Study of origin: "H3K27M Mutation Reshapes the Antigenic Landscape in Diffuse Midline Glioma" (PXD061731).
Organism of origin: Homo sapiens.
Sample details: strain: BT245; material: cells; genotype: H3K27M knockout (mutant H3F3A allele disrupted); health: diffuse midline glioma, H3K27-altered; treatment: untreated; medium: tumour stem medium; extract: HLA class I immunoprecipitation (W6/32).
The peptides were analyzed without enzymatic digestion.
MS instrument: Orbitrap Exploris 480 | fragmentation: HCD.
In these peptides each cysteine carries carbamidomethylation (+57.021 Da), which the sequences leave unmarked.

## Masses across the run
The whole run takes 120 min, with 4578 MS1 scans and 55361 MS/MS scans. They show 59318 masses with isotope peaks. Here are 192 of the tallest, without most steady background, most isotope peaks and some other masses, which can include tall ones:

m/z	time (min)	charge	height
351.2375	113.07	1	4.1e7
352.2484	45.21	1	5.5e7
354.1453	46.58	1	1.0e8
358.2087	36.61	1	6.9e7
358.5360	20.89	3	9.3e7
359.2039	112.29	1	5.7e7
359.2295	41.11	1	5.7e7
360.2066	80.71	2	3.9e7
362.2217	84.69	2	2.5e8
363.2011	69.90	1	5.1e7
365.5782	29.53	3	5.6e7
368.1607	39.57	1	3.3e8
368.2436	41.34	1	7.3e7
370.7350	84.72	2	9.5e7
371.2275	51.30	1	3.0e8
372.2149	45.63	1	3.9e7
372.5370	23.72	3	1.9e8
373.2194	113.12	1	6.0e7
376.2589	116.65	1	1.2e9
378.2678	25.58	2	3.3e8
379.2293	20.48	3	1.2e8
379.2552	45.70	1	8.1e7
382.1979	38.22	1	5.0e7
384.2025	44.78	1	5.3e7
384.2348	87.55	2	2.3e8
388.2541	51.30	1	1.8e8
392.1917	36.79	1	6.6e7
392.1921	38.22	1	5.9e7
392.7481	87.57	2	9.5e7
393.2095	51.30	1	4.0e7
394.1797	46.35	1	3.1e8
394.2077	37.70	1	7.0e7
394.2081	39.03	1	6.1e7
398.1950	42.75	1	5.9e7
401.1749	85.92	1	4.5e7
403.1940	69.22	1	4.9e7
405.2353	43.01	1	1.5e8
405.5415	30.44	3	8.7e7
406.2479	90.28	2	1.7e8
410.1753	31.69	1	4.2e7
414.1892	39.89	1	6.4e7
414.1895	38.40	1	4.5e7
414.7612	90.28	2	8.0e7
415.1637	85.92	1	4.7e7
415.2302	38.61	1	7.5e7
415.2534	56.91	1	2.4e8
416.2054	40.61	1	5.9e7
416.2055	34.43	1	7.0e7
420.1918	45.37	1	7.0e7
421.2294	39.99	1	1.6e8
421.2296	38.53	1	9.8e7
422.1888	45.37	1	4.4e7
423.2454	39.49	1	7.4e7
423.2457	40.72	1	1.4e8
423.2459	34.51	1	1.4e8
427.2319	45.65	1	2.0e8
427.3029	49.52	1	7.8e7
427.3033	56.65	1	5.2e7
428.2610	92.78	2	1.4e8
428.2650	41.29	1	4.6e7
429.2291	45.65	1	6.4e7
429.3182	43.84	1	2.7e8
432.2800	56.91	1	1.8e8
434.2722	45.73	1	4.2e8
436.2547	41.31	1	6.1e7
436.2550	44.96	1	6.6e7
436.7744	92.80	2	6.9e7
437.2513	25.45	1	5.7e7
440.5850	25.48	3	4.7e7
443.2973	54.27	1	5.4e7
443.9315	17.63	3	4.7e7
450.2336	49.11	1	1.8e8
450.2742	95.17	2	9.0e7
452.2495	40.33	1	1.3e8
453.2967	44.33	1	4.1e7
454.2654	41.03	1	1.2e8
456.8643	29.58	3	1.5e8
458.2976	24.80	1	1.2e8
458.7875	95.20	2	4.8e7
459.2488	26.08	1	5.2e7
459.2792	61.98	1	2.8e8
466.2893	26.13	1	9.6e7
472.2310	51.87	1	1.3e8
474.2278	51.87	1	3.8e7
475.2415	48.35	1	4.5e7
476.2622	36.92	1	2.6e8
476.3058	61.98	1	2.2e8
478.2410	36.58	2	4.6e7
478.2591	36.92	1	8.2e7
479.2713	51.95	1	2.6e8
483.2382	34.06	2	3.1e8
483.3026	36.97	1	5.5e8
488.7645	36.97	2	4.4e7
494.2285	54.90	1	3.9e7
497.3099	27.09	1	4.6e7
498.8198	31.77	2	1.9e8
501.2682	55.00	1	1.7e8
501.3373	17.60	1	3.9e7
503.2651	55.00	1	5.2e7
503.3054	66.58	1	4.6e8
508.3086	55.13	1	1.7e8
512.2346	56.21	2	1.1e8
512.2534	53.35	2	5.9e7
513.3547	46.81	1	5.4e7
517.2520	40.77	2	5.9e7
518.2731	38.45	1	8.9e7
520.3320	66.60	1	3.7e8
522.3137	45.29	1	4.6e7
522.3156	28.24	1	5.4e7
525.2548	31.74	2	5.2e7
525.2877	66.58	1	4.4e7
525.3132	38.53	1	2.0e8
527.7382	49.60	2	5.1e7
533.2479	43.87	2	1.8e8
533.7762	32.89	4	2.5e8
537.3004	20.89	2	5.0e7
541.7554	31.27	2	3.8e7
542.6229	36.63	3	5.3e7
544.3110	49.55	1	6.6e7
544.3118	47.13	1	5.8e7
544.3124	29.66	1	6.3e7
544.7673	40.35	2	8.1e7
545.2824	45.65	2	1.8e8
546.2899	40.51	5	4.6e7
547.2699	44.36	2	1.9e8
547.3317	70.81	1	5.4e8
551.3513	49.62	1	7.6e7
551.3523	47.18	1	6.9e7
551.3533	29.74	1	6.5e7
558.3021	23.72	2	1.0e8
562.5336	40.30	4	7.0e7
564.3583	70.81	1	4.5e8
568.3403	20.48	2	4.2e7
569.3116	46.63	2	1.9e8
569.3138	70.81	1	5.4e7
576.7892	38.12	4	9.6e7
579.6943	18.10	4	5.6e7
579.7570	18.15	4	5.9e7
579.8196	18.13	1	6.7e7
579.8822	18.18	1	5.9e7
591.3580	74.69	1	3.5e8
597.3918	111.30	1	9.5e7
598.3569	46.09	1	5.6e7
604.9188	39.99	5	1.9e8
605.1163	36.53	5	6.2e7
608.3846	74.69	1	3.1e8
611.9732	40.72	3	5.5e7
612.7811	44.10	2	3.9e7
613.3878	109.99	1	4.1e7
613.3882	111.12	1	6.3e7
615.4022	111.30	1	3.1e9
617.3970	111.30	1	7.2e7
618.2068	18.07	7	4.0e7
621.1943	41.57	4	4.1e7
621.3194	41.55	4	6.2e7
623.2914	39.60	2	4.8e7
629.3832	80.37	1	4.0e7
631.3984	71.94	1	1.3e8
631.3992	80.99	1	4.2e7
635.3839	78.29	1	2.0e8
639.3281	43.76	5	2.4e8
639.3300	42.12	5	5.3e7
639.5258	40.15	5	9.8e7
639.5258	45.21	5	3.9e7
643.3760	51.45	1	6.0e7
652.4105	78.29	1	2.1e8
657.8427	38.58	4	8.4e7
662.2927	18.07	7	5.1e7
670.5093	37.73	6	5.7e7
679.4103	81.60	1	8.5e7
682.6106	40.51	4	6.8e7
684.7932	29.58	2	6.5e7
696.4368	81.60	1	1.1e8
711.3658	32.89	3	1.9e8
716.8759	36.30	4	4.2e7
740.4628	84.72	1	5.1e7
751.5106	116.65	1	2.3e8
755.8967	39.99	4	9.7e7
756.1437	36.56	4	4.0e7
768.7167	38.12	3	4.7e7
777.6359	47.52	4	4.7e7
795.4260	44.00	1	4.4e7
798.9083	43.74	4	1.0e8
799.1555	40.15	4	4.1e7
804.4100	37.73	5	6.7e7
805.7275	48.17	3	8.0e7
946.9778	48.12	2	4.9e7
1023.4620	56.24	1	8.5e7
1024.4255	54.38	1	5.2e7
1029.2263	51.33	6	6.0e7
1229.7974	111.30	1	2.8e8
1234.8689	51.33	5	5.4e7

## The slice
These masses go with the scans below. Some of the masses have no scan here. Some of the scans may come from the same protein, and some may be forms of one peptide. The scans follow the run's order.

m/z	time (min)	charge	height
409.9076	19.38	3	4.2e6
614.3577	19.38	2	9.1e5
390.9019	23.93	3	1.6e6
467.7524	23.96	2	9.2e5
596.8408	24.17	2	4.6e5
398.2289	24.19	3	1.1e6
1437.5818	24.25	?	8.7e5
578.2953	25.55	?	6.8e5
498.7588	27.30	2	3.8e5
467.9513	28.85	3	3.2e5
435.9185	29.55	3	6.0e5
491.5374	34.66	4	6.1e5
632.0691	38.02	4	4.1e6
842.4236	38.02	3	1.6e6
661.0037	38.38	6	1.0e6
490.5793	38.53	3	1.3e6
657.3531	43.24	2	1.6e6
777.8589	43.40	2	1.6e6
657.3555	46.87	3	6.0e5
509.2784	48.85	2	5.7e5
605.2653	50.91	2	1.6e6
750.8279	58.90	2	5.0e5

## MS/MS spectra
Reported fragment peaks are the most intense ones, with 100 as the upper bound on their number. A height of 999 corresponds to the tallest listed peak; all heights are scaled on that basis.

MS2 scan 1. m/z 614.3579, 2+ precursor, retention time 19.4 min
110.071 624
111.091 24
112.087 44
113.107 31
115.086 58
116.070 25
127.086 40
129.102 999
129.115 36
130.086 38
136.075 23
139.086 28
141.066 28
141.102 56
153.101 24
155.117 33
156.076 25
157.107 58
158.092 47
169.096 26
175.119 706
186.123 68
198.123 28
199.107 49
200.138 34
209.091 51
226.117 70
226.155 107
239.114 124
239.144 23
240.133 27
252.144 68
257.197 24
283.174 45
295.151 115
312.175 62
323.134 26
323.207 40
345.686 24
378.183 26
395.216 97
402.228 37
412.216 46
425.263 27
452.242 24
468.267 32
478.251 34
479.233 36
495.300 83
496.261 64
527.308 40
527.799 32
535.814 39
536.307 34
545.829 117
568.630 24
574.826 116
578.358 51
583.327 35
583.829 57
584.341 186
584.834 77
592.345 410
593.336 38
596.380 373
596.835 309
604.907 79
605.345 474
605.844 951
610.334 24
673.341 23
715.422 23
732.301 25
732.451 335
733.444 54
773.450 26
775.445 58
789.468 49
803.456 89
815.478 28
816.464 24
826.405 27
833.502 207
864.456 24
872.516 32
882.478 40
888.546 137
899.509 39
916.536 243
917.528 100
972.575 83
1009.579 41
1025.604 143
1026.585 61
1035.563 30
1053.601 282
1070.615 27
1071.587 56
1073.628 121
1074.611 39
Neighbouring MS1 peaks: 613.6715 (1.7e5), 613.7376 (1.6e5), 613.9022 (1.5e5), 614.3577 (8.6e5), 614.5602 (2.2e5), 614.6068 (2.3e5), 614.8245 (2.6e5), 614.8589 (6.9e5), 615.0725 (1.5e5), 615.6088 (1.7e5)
Sequence: HTRTPPIIHR (confidence 99%)
Peak assignments:
- 110.071: imm(H)
- 112.087: imm(R-NH3)
- 129.115: imm(R)
- 157.107: y(1)-H2O
- 158.092: y(1)-NH3
- 175.119: y(1)
- 199.107: TP internal
- 239.114: b(2)
- 295.151: y(2)-NH3
- 312.175: y(2)
- 345.686: b(6)++
- 378.183: b(3)-NH3
- 395.216: b(3)
- 402.228: b(7)++
- 425.263: y(3)
- 468.267: a(4)
- 478.251: b(4)-H2O
- 479.233: b(4)-NH3
- 495.300: y(8)++
- 496.261: b(4)
- 527.308: b(9)++
- 545.829: y(9)++
- 605.345: parent-H2O++
- 605.844: parent-NH3++
- 673.341: b(6)-NH3
- 715.422: y(6)-NH3
- 732.451: y(6)
- 803.456: b(7)
- 815.478: y(7)-H2O
- 816.464: y(7)-NH3
- 833.502: y(7)
- 888.546: a(8)
- 899.509: b(8)-NH3
- 916.536: b(8)
- 972.575: y(8)-NH3
- 1025.604: a(9)
- 1053.601: b(9)
- 1073.628: y(9)-NH3

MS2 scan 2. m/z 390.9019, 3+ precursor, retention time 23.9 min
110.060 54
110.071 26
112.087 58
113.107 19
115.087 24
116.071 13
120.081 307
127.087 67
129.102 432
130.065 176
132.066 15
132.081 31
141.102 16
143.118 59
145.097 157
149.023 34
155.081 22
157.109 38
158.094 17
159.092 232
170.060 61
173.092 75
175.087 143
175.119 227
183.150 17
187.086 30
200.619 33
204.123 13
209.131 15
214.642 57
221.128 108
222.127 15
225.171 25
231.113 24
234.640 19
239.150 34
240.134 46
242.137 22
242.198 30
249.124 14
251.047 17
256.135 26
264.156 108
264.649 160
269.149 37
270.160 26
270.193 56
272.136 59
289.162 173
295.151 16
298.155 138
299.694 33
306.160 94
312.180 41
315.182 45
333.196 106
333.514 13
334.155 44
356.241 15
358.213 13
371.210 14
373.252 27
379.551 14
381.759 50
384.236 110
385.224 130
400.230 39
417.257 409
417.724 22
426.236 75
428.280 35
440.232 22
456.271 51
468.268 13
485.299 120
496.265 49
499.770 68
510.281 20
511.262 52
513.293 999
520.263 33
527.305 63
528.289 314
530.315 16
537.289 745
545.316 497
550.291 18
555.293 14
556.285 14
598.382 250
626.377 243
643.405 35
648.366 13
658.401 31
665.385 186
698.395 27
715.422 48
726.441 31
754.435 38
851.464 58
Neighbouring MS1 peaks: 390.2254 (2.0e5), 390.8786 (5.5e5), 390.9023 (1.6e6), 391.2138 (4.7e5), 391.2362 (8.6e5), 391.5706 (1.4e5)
Sequence: RLWGIQKNR (confidence 99%)
Peak assignments:
- 112.087: imm(R-NH3)
- 127.087: b(2)-NH3++
- 157.109: y(1)-H2O
- 158.094: y(1)-NH3
- 159.092: imm(W)
- 175.119: y(1)
- 200.619: y(3)-NH3++
- 209.131: y(3)++
- 242.198: a(2)
- 264.649: y(4)-NH3++
- 270.193: b(2)
- 272.136: y(2)-NH3
- 289.162: y(2)
- 358.213: y(6)++
- 385.224: parent-NH3+++
- 400.230: y(3)-NH3
- 417.257: y(3)
- 428.280: a(3)
- 456.271: b(3)
- 485.299: a(4)
- 496.265: b(4)-NH3
- 513.293: b(4)
- 527.305: y(4)-H2O
- 528.289: y(4)-NH3
- 545.316: y(4)
- 598.382: a(5)
- 626.377: b(5)
- 658.401: y(5)
- 698.395: y(6)-NH3
- 715.422: y(6)
- 726.441: a(6)
- 754.435: b(6)

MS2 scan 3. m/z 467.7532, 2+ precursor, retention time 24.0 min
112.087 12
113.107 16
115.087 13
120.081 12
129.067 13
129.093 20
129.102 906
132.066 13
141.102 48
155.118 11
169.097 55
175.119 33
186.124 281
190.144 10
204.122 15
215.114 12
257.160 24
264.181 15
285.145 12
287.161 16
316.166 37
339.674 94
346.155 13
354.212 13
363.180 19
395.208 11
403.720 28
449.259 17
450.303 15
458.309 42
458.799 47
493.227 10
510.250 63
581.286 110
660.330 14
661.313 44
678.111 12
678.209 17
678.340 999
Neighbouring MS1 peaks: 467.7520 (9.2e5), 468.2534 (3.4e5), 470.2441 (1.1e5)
Sequence: AGKPAFMGR (confidence 99%)
Peak assignments:
- 112.087: imm(R-NH3)
- 120.081: imm(F)
- 129.067: b(2)
- 169.097: b(4)-NH3++
- 175.119: y(1)
- 186.124: GK internal
- 204.122: b(5)-H2O++
- 215.114: y(2)-NH3
- 257.160: b(3)
- 316.166: PAF internal
- 339.674: y(6)++
- 346.155: y(3)-NH3
- 354.212: b(4)
- 363.180: y(3)
- 395.208: y(7)-NH3++
- 403.720: y(7)++
- 493.227: y(4)-NH3
- 510.250: y(4)
- 581.286: y(5)
- 661.313: y(6)-NH3
- 678.340: y(6)

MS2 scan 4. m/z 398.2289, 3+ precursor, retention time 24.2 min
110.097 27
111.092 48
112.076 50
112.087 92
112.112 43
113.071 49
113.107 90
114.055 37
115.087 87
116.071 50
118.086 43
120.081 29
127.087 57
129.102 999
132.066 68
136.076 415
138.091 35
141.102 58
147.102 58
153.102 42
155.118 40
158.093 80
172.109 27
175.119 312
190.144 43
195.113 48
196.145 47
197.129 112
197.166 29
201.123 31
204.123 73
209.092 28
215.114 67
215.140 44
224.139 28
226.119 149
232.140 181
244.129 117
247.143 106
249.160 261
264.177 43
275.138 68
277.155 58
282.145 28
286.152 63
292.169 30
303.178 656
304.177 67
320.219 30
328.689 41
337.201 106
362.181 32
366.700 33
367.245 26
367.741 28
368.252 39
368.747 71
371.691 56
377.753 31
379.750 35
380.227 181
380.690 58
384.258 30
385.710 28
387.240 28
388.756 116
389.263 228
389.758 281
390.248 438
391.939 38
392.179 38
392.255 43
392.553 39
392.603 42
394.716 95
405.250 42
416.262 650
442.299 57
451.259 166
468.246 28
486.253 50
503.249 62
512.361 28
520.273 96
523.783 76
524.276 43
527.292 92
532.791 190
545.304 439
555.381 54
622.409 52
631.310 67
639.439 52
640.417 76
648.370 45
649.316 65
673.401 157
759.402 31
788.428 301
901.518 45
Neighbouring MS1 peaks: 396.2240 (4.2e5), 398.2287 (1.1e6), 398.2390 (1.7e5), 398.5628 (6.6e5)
Sequence: KYLDKELAGR (confidence 99%)
Peak assignments:
- 112.087: imm(R-NH3)
- 136.076: imm(Y)
- 158.093: y(1)-NH3
- 175.119: y(1)
- 215.114: y(2)-NH3
- 232.140: y(2)
- 244.129: DK internal
- 249.160: YL-CO internal
- 275.138: b(2)-NH3
- 277.155: YL internal
- 286.152: y(3)-NH3
- 292.169: b(2)
- 303.178: y(3)
- 328.689: y(6)-NH3++
- 337.201: y(6)++
- 385.710: y(7)-H2O++
- 387.240: b(3)-H2O
- 392.179: YLD internal
- 392.553: parent-NH3+++
- 394.716: y(7)++
- 405.250: b(3)
- 416.262: y(4)
- 451.259: y(8)++
- 486.253: LDKE internal
- 503.249: b(4)-NH3
- 520.273: b(4)
- 523.783: y(9)-H2O++
- 524.276: y(9)-NH3++
- 527.292: y(5)-H2O
- 532.791: y(9)++
- 545.304: y(5)
- 648.370: b(5)
- 673.401: y(6)
- 759.402: b(6)-H2O
- 788.428: y(7)
- 901.518: y(8)

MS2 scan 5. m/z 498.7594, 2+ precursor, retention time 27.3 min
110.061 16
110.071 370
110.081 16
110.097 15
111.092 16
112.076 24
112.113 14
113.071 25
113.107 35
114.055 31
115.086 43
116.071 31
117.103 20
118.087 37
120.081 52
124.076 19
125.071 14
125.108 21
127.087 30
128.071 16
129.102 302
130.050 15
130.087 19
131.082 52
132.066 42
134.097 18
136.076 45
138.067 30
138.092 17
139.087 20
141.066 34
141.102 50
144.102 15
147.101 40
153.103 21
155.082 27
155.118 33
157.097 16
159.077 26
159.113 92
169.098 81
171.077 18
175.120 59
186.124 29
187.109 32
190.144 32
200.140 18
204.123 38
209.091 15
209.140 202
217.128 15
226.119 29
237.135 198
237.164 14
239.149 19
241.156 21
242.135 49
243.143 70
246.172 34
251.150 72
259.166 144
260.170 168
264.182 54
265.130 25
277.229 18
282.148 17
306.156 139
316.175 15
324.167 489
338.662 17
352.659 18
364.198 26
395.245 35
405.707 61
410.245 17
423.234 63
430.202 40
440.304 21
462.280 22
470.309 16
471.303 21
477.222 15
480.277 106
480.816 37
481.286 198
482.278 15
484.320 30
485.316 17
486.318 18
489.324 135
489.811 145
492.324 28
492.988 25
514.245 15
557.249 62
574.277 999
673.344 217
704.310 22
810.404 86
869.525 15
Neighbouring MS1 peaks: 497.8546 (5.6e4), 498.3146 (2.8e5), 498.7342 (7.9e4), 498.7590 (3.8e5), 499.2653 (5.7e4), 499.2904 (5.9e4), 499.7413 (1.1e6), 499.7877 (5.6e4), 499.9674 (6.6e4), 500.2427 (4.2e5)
Sequence: SVHVPGMNR (confidence 99%)
Peak assignments:
- 110.071: imm(H)
- 127.087: PG-CO internal
- 155.082: PG internal
- 159.113: a(2)
- 169.098: b(2)-H2O
- 175.120: y(1)
- 187.109: b(2)
- 209.140: VH-CO internal
- 237.135: VH internal
- 306.156: b(3)-H2O
- 324.167: b(3)
- 405.707: y(7)++
- 423.234: b(4)
- 477.222: y(4)
- 557.249: y(5)-NH3
- 574.277: y(5)
- 673.344: y(6)
- 810.404: y(7)

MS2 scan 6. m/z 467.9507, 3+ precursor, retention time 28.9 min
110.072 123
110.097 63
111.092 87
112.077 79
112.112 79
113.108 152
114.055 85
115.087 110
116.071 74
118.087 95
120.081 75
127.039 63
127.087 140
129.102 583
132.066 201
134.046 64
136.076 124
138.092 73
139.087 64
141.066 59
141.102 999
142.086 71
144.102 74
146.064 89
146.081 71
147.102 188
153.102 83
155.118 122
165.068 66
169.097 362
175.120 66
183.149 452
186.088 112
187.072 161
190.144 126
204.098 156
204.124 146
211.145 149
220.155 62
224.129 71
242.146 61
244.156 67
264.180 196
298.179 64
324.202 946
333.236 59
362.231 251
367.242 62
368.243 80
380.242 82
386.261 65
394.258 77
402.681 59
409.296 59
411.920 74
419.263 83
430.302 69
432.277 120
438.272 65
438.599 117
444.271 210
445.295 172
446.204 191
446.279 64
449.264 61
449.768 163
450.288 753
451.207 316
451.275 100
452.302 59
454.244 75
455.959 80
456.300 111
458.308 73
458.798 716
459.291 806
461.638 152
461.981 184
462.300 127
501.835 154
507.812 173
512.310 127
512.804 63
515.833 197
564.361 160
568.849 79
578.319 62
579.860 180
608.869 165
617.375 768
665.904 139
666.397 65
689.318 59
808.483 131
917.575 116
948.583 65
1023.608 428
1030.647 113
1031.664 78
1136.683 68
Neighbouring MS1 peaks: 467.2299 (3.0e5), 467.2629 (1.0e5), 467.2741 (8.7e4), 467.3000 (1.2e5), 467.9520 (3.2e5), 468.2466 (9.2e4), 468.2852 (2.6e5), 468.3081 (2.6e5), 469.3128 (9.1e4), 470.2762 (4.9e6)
Sequence: APPISKVRVHIQG (confidence 99%)
Peak assignments:
- 110.072: imm(H)
- 141.102: a(2)
- 169.097: b(2)
- 186.088: y(2)-H2O
- 187.072: y(2)-NH3
- 204.098: y(2)
- 298.179: PIS internal
- 411.920: y(11)+++
- 444.271: y(12)+++
- 454.244: y(4)
- 512.310: y(9)++
- 568.849: y(10)++
- 608.869: y(11)-NH3++
- 617.375: y(11)++
- 665.904: y(12)++
- 808.483: y(7)
- 1023.608: y(9)
- 1136.683: y(10)

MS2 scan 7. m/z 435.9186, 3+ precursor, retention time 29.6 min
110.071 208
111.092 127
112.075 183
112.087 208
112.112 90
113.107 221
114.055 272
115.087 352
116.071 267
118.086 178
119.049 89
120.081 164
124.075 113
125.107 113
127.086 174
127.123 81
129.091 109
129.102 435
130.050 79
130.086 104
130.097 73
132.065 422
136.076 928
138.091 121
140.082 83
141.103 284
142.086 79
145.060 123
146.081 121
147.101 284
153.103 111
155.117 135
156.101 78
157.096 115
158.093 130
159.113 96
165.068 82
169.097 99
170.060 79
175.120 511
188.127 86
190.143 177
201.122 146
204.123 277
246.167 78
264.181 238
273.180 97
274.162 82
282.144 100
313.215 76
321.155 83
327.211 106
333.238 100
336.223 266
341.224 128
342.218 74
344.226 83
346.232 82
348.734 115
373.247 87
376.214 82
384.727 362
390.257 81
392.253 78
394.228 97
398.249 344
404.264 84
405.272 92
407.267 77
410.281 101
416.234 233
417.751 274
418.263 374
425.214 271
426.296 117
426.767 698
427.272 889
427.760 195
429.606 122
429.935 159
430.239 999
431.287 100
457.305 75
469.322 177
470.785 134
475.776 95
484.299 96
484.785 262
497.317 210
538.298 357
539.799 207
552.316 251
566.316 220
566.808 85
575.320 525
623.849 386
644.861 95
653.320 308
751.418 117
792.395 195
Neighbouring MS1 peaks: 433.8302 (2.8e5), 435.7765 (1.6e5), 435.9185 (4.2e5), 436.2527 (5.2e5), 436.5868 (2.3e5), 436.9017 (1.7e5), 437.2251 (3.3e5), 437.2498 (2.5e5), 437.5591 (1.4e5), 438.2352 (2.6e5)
Sequence: RALGVRDLSYR (confidence 99%)
Peak assignments:
- 112.087: imm(R-NH3)
- 136.076: imm(Y)
- 158.093: y(1)-NH3
- 175.120: y(1)
- 321.155: y(2)-NH3
- 327.211: b(6)++
- 341.224: b(3)
- 376.214: b(7)-NH3++
- 384.727: b(7)++
- 398.249: b(4)
- 425.214: y(3)
- 430.239: parent-NH3+++
- 469.322: a(5)
- 475.776: b(9)-H2O++
- 484.785: b(9)++
- 497.317: b(5)
- 538.298: y(4)
- 539.799: y(9)++
- 566.316: b(10)++
- 566.808: y(10)-NH3++
- 575.320: y(10)++
- 653.320: y(5)
- 751.418: b(7)-NH3
- 792.395: y(6)-NH3

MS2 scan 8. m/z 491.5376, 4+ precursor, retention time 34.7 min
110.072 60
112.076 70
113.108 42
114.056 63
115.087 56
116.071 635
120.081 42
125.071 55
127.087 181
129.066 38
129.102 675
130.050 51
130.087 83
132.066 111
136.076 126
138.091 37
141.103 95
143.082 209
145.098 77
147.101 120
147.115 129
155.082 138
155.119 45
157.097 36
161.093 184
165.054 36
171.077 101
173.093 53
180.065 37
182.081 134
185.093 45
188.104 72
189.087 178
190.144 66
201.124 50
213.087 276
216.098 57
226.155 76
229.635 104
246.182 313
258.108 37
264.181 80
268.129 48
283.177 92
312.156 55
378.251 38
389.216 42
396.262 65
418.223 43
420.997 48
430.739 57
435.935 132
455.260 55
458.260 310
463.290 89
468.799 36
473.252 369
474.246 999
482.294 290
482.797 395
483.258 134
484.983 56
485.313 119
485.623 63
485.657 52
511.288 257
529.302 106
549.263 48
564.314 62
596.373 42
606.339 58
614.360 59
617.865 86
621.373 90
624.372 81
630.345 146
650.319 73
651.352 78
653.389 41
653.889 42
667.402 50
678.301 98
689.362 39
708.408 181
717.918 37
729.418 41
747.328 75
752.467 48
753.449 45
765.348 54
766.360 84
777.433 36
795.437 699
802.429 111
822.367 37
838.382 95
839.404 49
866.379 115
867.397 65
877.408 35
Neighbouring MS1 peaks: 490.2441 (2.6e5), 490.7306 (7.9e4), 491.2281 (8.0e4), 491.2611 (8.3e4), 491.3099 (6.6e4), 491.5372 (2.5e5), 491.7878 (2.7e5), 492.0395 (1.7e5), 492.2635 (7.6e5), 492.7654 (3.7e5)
Sequence: GPKLDLKGPKAEVTAPDVK (confidence 99%)
Peak assignments:
- 127.087: a(2)
- 129.102: y(1)-H2O
- 130.087: y(1)-NH3
- 147.115: y(1)
- 155.082: b(2)
- 229.635: y(4)++
- 246.182: y(2)
- 283.177: b(3)
- 312.156: PDV internal
- 378.251: b(4)-H2O
- 396.262: b(4)
- 420.997: y(16)++++
- 458.260: y(4)
- 511.288: b(5)
- 529.302: y(5)
- 606.339: y(12)++
- 617.865: b(12)++
- 624.372: b(6)
- 630.345: y(6)
- 667.402: b(13)++
- 717.918: b(14)++
- 729.418: y(7)
- 752.467: b(7)
- 753.449: b(15)++
Likely also present: STSSGRLLY [z=2] - y(1) 182.081, b(2) 189.087, y(5) 621.373, b(7) 689.362, y(6) 708.408, y(7) 795.437

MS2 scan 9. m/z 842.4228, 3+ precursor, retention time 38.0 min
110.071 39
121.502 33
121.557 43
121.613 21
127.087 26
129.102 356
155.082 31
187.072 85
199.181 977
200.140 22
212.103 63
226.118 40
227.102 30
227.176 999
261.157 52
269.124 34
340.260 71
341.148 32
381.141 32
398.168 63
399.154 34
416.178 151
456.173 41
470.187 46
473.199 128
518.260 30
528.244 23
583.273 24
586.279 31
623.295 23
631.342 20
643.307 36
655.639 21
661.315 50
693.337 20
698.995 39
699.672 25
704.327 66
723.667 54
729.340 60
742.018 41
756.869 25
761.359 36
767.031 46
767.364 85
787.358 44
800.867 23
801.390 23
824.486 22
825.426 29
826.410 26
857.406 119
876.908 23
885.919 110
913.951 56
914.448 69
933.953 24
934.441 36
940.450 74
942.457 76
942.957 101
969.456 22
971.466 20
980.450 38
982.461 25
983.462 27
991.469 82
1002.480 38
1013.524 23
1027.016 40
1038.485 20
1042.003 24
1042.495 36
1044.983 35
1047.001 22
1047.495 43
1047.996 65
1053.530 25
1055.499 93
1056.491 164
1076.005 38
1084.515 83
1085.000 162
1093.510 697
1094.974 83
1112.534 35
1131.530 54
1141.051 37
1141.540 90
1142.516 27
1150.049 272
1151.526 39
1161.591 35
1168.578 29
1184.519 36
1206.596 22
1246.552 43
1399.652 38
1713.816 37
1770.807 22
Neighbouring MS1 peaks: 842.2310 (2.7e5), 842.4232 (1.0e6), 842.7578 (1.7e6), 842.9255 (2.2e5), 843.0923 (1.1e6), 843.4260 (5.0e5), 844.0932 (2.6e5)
Sequence: LILPEQDRKADDESKGSGLGPNEG (confidence 99%)
Peak assignments:
- 127.087: GP-CO internal
- 155.082: GP internal
- 187.072: y(2)-H2O
- 199.181: a(2)
- 200.140: KA internal
- 212.103: PN internal
- 227.102: PE internal
- 227.176: b(2)
- 269.124: GPN internal
- 340.260: b(3)
- 341.148: PNE internal
- 398.168: y(4)-H2O
- 399.154: y(4)-NH3
- 416.178: y(4)
- 456.173: y(5)-NH3
- 470.187: PEQD internal
- 473.199: y(5)
- 586.279: y(6)
- 631.342: b(11)-H2O++
- 643.307: y(7)
- 729.340: y(21)+++
- 767.031: y(22)+++
- 767.364: y(22)+++ isotope
- 787.358: y(9)
- 971.466: y(19)-H2O++
- 980.450: y(19)++
- 1002.480: y(11)
- 1027.016: b(19)++
- 1044.983: y(20)++
- 1084.515: y(21)-H2O++
- 1085.000: y(21)-NH3++
- 1093.510: y(21)++
- 1131.530: y(12)
- 1141.051: y(22)-H2O++
- 1141.540: y(22)-NH3++
- 1150.049: y(22)++
- 1206.596: y(23)++
- 1246.552: y(13)

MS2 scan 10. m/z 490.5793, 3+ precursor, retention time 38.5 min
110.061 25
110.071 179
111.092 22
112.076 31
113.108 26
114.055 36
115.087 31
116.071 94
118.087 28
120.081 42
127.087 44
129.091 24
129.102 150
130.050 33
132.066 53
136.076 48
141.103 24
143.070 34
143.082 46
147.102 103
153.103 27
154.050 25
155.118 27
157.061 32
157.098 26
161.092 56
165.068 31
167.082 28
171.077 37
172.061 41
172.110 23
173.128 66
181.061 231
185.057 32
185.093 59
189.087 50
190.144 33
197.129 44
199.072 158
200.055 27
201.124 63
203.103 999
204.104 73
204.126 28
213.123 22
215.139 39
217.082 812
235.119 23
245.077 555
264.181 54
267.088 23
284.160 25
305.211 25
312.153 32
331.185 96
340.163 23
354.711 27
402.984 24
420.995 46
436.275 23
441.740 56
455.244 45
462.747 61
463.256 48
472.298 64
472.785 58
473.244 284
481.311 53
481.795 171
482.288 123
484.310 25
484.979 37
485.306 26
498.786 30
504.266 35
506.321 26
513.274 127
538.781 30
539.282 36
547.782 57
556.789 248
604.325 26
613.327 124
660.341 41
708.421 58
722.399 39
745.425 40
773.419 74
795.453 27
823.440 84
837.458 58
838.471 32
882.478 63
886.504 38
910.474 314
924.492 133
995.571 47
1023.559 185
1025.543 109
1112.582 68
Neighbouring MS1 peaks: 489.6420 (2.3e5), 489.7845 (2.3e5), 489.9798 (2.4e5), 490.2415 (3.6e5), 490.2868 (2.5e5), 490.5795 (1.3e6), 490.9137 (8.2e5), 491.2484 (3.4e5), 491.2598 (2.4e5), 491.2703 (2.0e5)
Sequence: DELSTSEVRIHPS (confidence 99%)
Peak assignments:
- 110.071: imm(H)
- 161.092: ST-CO internal
- 171.077: ST-H2O internal
- 173.128: LS-CO internal
- 185.093: y(2)-H2O
- 189.087: ST internal
- 201.124: LS internal
- 203.103: y(2)
- 204.104: y(2) isotope
- 217.082: a(2)
- 235.119: HP internal
- 245.077: b(2)
- 340.163: y(3)
- 354.711: y(6)++
- 462.747: y(8)++
- 504.266: y(9)-H2O++
- 506.321: VRIH internal
- 513.274: y(9)++
- 547.782: y(10)-H2O++
- 556.789: y(10)++
- 604.325: y(11)-H2O++
- 613.327: y(11)++
- 708.421: y(6)
- 837.458: y(7)
- 924.492: y(8)
- 1025.543: y(9)
- 1112.582: y(10)

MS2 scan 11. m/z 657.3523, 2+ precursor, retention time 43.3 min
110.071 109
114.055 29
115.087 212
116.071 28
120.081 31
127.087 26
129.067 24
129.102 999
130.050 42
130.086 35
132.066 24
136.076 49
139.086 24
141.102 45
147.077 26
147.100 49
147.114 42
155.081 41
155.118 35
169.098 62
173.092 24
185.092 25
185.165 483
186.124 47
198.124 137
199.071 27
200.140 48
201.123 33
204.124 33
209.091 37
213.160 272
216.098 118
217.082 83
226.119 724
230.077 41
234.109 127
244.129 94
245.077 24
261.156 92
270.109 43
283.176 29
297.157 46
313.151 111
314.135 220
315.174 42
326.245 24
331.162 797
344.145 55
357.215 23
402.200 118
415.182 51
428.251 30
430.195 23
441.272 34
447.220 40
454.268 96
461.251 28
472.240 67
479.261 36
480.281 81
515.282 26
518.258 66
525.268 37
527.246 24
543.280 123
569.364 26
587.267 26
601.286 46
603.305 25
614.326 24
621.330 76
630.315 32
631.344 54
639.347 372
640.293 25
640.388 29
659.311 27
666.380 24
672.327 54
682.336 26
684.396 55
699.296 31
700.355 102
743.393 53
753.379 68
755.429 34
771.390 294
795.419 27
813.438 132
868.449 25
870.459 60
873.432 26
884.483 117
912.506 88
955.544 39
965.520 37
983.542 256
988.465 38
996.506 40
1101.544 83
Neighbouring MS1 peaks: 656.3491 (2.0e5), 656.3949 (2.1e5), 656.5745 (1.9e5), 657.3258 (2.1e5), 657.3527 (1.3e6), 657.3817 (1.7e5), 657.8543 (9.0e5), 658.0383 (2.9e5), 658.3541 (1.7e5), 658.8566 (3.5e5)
Sequence: LVLDKDEVAPQS (confidence 99%)
Peak assignments:
- 185.165: a(2)
- 213.160: b(2)
- 216.098: y(2)-H2O
- 217.082: y(2)-NH3
- 234.109: y(2)
- 297.157: APQ internal
- 313.151: y(3)-H2O
- 314.135: y(3)-NH3
- 326.245: b(3)
- 331.162: y(3)
- 344.145: DEV internal
- 357.215: LDK internal
- 402.200: y(4)
- 415.182: DEVA internal
- 441.272: b(4)
- 472.240: LDKD internal
- 569.364: b(5)
- 630.315: y(6)
- 666.380: b(6)-H2O
- 684.396: b(6)
- 795.419: b(7)-H2O
- 813.438: b(7)
- 873.432: y(8)
- 912.506: b(8)
- 955.544: a(9)
- 983.542: b(9)
- 988.465: y(9)
- 1101.544: y(10)

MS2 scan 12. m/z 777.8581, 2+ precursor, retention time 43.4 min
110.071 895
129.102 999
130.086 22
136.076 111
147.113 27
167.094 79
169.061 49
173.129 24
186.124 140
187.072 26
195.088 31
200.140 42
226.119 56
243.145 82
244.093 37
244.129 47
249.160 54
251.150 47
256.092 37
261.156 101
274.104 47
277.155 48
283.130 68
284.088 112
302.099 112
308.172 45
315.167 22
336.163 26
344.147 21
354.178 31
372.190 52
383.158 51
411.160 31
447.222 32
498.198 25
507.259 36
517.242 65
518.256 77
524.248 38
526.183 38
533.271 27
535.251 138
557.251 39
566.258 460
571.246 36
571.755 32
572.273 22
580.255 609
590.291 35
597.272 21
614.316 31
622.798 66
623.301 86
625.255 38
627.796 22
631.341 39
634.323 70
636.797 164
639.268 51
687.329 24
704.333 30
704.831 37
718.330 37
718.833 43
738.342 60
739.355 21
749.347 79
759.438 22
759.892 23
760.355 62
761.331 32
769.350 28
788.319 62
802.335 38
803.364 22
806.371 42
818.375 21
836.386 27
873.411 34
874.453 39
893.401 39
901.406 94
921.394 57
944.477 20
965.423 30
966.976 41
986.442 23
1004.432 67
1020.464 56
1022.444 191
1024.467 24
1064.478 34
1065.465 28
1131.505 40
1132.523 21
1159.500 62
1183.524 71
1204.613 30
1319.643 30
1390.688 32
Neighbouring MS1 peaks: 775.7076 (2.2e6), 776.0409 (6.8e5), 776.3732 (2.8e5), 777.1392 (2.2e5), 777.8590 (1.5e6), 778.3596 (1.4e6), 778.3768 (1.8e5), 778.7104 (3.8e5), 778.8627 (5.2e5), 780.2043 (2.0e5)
Sequence: [+42.0106]-SGGKYVDSEGHLYT (confidence 99%)
Peak assignments:
- 110.071: imm(H)
- 136.076: imm(Y)
- 167.094: GH-CO internal
- 169.061: b(2)-H2O
- 186.124: GK internal
- 187.072: b(2)
- 195.088: GH internal
- 243.145: GGK internal
- 244.093: b(3)
- 249.160: LY-CO internal
- 251.150: HL internal
- 256.092: SEG-H2O internal
- 274.104: SEG internal
- 277.155: LY internal
- 283.130: y(2)
- 308.172: GHL internal
- 354.178: b(4)-H2O
- 372.190: b(4)
- 411.160: SEGH internal
- 507.259: a(5)
- 517.242: b(5)-H2O
- 533.271: y(4)
- 535.251: b(5)
- 571.246: b(11)-H2O++
- 580.255: b(11)++
- 590.291: y(5)
- 627.796: b(12)-H2O++
- 634.323: b(6)
- 636.797: b(12)++
- 704.333: y(13)-H2O++
- 704.831: y(13)-NH3++
- 718.330: b(13)++
- 718.833: b(13)++ isotope
- 749.347: b(7)
- 769.350: parent-NH3++
- 806.371: y(7)
- 818.375: b(8)-H2O
- 836.386: b(8)
- 921.394: y(8)
- 965.423: b(9)
- 1004.432: b(10)-H2O
- 1020.464: y(9)
- 1022.444: b(10)
- 1131.505: a(11)
- 1159.500: b(11)
- 1183.524: y(10)

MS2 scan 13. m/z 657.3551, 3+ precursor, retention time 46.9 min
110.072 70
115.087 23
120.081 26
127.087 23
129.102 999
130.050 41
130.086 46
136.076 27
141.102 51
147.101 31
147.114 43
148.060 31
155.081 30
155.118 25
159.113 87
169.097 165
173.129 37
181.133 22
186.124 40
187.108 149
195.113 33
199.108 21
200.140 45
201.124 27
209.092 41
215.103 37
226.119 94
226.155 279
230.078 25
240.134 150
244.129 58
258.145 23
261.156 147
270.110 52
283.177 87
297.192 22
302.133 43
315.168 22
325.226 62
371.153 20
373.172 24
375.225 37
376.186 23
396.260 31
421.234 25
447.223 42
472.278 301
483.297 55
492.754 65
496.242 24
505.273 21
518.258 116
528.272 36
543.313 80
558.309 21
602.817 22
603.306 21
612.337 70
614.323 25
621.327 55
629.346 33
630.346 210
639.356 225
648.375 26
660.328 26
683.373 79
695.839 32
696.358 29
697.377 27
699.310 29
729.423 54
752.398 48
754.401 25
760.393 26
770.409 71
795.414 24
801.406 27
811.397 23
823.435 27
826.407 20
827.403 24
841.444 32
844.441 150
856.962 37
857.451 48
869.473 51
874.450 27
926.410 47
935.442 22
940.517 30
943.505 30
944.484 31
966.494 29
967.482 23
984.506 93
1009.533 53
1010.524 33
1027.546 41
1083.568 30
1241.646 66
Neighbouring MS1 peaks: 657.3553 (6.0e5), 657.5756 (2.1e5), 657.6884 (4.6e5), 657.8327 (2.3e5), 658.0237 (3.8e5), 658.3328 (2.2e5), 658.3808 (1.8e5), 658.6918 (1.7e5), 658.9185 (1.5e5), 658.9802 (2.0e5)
Sequence: VSAPGKSIEASVDVSAPKVE (confidence 99%)
Peak assignments:
- 130.050: y(1)-H2O
- 148.060: y(1)
- 159.113: a(2)
- 169.097: b(2)-H2O
- 187.108: b(2)
- 226.119: APG internal
- 240.134: b(3)-H2O
- 258.145: b(3)
- 283.177: PGK internal
- 297.192: APK internal
- 302.133: SVD internal
- 325.226: PKV internal
- 373.172: ASVD internal
- 375.225: y(3)
- 396.260: APKV internal
- 472.278: y(4)
- 483.297: PGKSI internal
- 505.273: b(11)-H2O++
- 543.313: y(5)
- 612.337: y(6)-H2O
- 621.327: b(13)++
- 630.346: y(6)
- 729.423: y(7)
- 844.441: y(8)
- 856.962: y(17)++
- 869.473: b(9)
- 940.517: b(10)
- 943.505: y(9)
- 1009.533: b(11)-H2O
- 1010.524: b(11)-NH3
- 1027.546: b(11)
- 1083.568: y(11)-H2O
- 1241.646: b(13)

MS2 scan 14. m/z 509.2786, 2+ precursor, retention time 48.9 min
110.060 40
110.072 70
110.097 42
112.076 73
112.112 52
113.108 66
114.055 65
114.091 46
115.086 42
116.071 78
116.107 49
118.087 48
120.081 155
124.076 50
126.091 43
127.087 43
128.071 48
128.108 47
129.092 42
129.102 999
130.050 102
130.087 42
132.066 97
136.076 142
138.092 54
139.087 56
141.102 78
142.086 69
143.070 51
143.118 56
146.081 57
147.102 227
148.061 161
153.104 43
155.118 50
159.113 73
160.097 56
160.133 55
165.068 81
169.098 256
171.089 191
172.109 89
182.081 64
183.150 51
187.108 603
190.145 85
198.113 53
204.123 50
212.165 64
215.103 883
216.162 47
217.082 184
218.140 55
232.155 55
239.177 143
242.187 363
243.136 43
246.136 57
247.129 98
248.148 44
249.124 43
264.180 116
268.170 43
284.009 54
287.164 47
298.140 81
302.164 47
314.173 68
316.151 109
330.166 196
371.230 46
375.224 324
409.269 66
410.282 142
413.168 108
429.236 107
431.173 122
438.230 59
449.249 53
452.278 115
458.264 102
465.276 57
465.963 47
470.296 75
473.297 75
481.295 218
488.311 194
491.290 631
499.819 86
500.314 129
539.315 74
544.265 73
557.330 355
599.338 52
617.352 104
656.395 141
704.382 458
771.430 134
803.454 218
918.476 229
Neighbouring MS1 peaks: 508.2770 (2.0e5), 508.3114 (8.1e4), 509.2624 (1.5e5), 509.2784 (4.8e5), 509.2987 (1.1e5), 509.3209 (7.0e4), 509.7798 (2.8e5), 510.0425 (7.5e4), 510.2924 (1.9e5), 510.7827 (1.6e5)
Sequence: VDVSELKVE (confidence 99%)
Peak assignments:
- 130.050: y(1)-H2O
- 148.061: y(1)
- 187.108: a(2)
- 215.103: b(2)
- 247.129: y(2)
- 298.140: VSE-H2O internal
- 314.173: b(3)
- 316.151: VSE internal
- 330.166: SEL internal
- 371.230: ELK internal
- 375.224: y(3)
- 429.236: VSEL internal
- 458.264: SELK internal
- 470.296: y(4)-H2O
- 488.311: y(4)
- 599.338: y(5)-H2O
- 617.352: y(5)
- 704.382: y(6)
- 771.430: b(7)
- 803.454: y(7)
- 918.476: y(8)

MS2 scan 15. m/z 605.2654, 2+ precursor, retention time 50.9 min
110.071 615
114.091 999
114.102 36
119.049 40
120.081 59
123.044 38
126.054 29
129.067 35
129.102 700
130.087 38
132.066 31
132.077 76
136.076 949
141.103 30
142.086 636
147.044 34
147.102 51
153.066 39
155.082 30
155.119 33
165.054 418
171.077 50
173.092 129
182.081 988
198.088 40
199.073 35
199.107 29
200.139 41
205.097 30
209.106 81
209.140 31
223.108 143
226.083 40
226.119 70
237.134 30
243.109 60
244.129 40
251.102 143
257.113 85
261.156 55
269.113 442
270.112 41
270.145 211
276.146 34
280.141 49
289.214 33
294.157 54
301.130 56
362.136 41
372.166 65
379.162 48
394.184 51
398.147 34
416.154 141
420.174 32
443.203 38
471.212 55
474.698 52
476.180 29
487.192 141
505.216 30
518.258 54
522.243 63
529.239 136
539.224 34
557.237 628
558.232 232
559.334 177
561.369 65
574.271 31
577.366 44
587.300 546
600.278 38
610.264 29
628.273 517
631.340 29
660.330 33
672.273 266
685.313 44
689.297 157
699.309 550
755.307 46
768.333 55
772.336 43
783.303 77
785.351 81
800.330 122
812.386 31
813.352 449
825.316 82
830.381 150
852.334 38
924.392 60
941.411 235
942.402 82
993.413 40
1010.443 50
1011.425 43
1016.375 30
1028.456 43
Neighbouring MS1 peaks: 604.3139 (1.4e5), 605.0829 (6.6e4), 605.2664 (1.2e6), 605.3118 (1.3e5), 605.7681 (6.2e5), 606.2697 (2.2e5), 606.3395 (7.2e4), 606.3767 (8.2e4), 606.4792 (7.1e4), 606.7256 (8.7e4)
Sequence: [+42.0106]-VDYHAANQSY (confidence 99%)
Peak assignments:
- 110.071: imm(H)
- 114.091: a(1)
- 136.076: imm(Y)
- 142.086: b(1)
- 182.081: y(1)
- 243.109: NQ internal
- 251.102: y(2)-H2O
- 257.113: b(2)
- 269.113: y(2)
- 280.141: HAA internal
- 301.130: YH internal
- 372.166: YHA internal
- 379.162: y(3)-H2O
- 394.184: HAAN internal
- 416.154: DYH internal
- 420.174: b(3)
- 443.203: YHAA internal
- 471.212: b(8)++
- 487.192: DYHA internal
- 529.239: a(4)
- 539.224: b(4)-H2O
- 557.237: b(4)
- 600.278: a(5)
- 610.264: b(5)-H2O
- 628.273: b(5)
- 699.309: b(6)
- 772.336: y(7)-H2O
- 813.352: b(7)
- 924.392: b(8)-NH3
- 941.411: b(8)
- 1011.425: b(9)-NH3

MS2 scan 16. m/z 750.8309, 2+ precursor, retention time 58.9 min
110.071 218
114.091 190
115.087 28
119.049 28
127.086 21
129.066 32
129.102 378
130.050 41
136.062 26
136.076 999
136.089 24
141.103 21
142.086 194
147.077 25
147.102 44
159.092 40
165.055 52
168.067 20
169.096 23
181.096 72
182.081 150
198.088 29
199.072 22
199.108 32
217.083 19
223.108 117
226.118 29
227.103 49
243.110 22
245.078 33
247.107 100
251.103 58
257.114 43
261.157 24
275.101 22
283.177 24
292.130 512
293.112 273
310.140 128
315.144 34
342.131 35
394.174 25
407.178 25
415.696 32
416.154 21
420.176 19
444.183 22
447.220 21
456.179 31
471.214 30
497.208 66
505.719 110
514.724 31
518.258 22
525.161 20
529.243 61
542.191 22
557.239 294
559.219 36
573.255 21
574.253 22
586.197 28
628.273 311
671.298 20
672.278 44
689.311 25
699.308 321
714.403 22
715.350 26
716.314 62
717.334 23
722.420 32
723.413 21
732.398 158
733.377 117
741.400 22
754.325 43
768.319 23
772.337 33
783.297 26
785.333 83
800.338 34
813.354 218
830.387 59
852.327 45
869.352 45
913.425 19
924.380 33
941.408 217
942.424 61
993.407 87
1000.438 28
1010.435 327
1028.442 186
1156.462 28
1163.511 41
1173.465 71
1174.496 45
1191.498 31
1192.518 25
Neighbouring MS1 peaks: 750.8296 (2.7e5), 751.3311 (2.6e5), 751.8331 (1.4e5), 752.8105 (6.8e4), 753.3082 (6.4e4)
Against scan 15, the neutral mass is about 291.13 Da heavier. Shared peaks include that scan's b(3), b(4), b(5), b(6), b(7), b(8), b(8)++ and y(1).
Sequence: [+42.0106]-VDYHAANQSYQY (confidence 90%)
Peak assignments:
- 110.071: imm(H)
- 114.091: a(1)
- 136.076: imm(Y)
- 142.086: b(1)
- 182.081: y(1)
- 223.108: SY-CO internal
- 243.110: NQ internal
- 251.103: SY internal
- 257.114: b(2)
- 292.130: y(2)-H2O
- 293.112: y(2)-NH3
- 310.140: y(2)
- 407.178: b(7)++
- 416.154: DYH internal
- 420.176: b(3)
- 456.179: y(3)-NH3
- 471.214: b(8)++
- 505.719: b(9)-H2O++
- 514.724: b(9)++
- 529.243: a(4)
- 557.239: b(4)
- 628.273: b(5)
- 699.308: b(6)
- 813.354: b(7)
- 924.380: b(8)-NH3
- 941.408: b(8)
- 1010.435: b(9)-H2O
- 1028.442: b(9)
- 1163.511: a(10)
- 1174.496: b(10)-NH3
- 1191.498: b(10)

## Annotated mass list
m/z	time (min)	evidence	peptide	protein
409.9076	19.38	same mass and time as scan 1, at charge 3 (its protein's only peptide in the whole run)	HTRTPPIIHR	WNK3 (or a close relative) (rests on one peptide)
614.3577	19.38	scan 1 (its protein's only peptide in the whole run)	HTRTPPIIHR	WNK3 (or a close relative) (rests on one peptide)
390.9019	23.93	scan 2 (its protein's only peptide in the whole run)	RLWGIQKNR	ETV4 (rests on one peptide)
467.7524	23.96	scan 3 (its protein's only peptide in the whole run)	AGKPAFMGR	SMC5 (rests on one peptide)
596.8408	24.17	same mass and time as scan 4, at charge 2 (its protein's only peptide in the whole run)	KYLDKELAGR	GOPC (rests on one peptide)
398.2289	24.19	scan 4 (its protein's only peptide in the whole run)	KYLDKELAGR	GOPC (rests on one peptide)
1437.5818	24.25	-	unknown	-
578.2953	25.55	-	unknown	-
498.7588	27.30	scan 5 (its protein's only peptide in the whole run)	SVHVPGMNR	KDM1B (rests on one peptide)
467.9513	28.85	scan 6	APPISKVRVHIQG	AHNAK2
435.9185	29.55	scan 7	RALGVRDLSYR	MCM6
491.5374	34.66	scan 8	GPKLDLKGPKAEVTAPDVK	AHNAK2
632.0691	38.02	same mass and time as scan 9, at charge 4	LILPEQDRKADDESKGSGLGPNEG	AHNAK2
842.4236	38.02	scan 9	LILPEQDRKADDESKGSGLGPNEG	AHNAK2
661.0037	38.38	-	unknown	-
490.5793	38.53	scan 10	DELSTSEVRIHPS	AHNAK2
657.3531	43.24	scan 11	LVLDKDEVAPQS	AHNAK2
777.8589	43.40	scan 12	[+42.0106]-SGGKYVDSEGHLYT	CAV1
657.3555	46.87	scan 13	VSAPGKSIEASVDVSAPKVE	AHNAK2
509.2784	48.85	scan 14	VDVSELKVE	AHNAK2
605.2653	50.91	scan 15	[+42.0106]-VDYHAANQSY	ACTN4
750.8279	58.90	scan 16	[+42.0106]-VDYHAANQSYQY	ACTN4

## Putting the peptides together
- Scans 6, 8, 9, 10, 11, 13 and 14: 7 peptides of Protein AHNAK2 (AHNAK2, Q8IVF2). These scans cover residues 775-793, 1505-1524, 2671-2679, 4988-4999, 5290-5302, 5457-5469 and 5772-5795 of its 5795 residues.
- Scans 15 and 16: 2 peptides of Alpha-actinin-4 (ACTN4, O43707). These scans cover residues 2-13 of its 911 residues.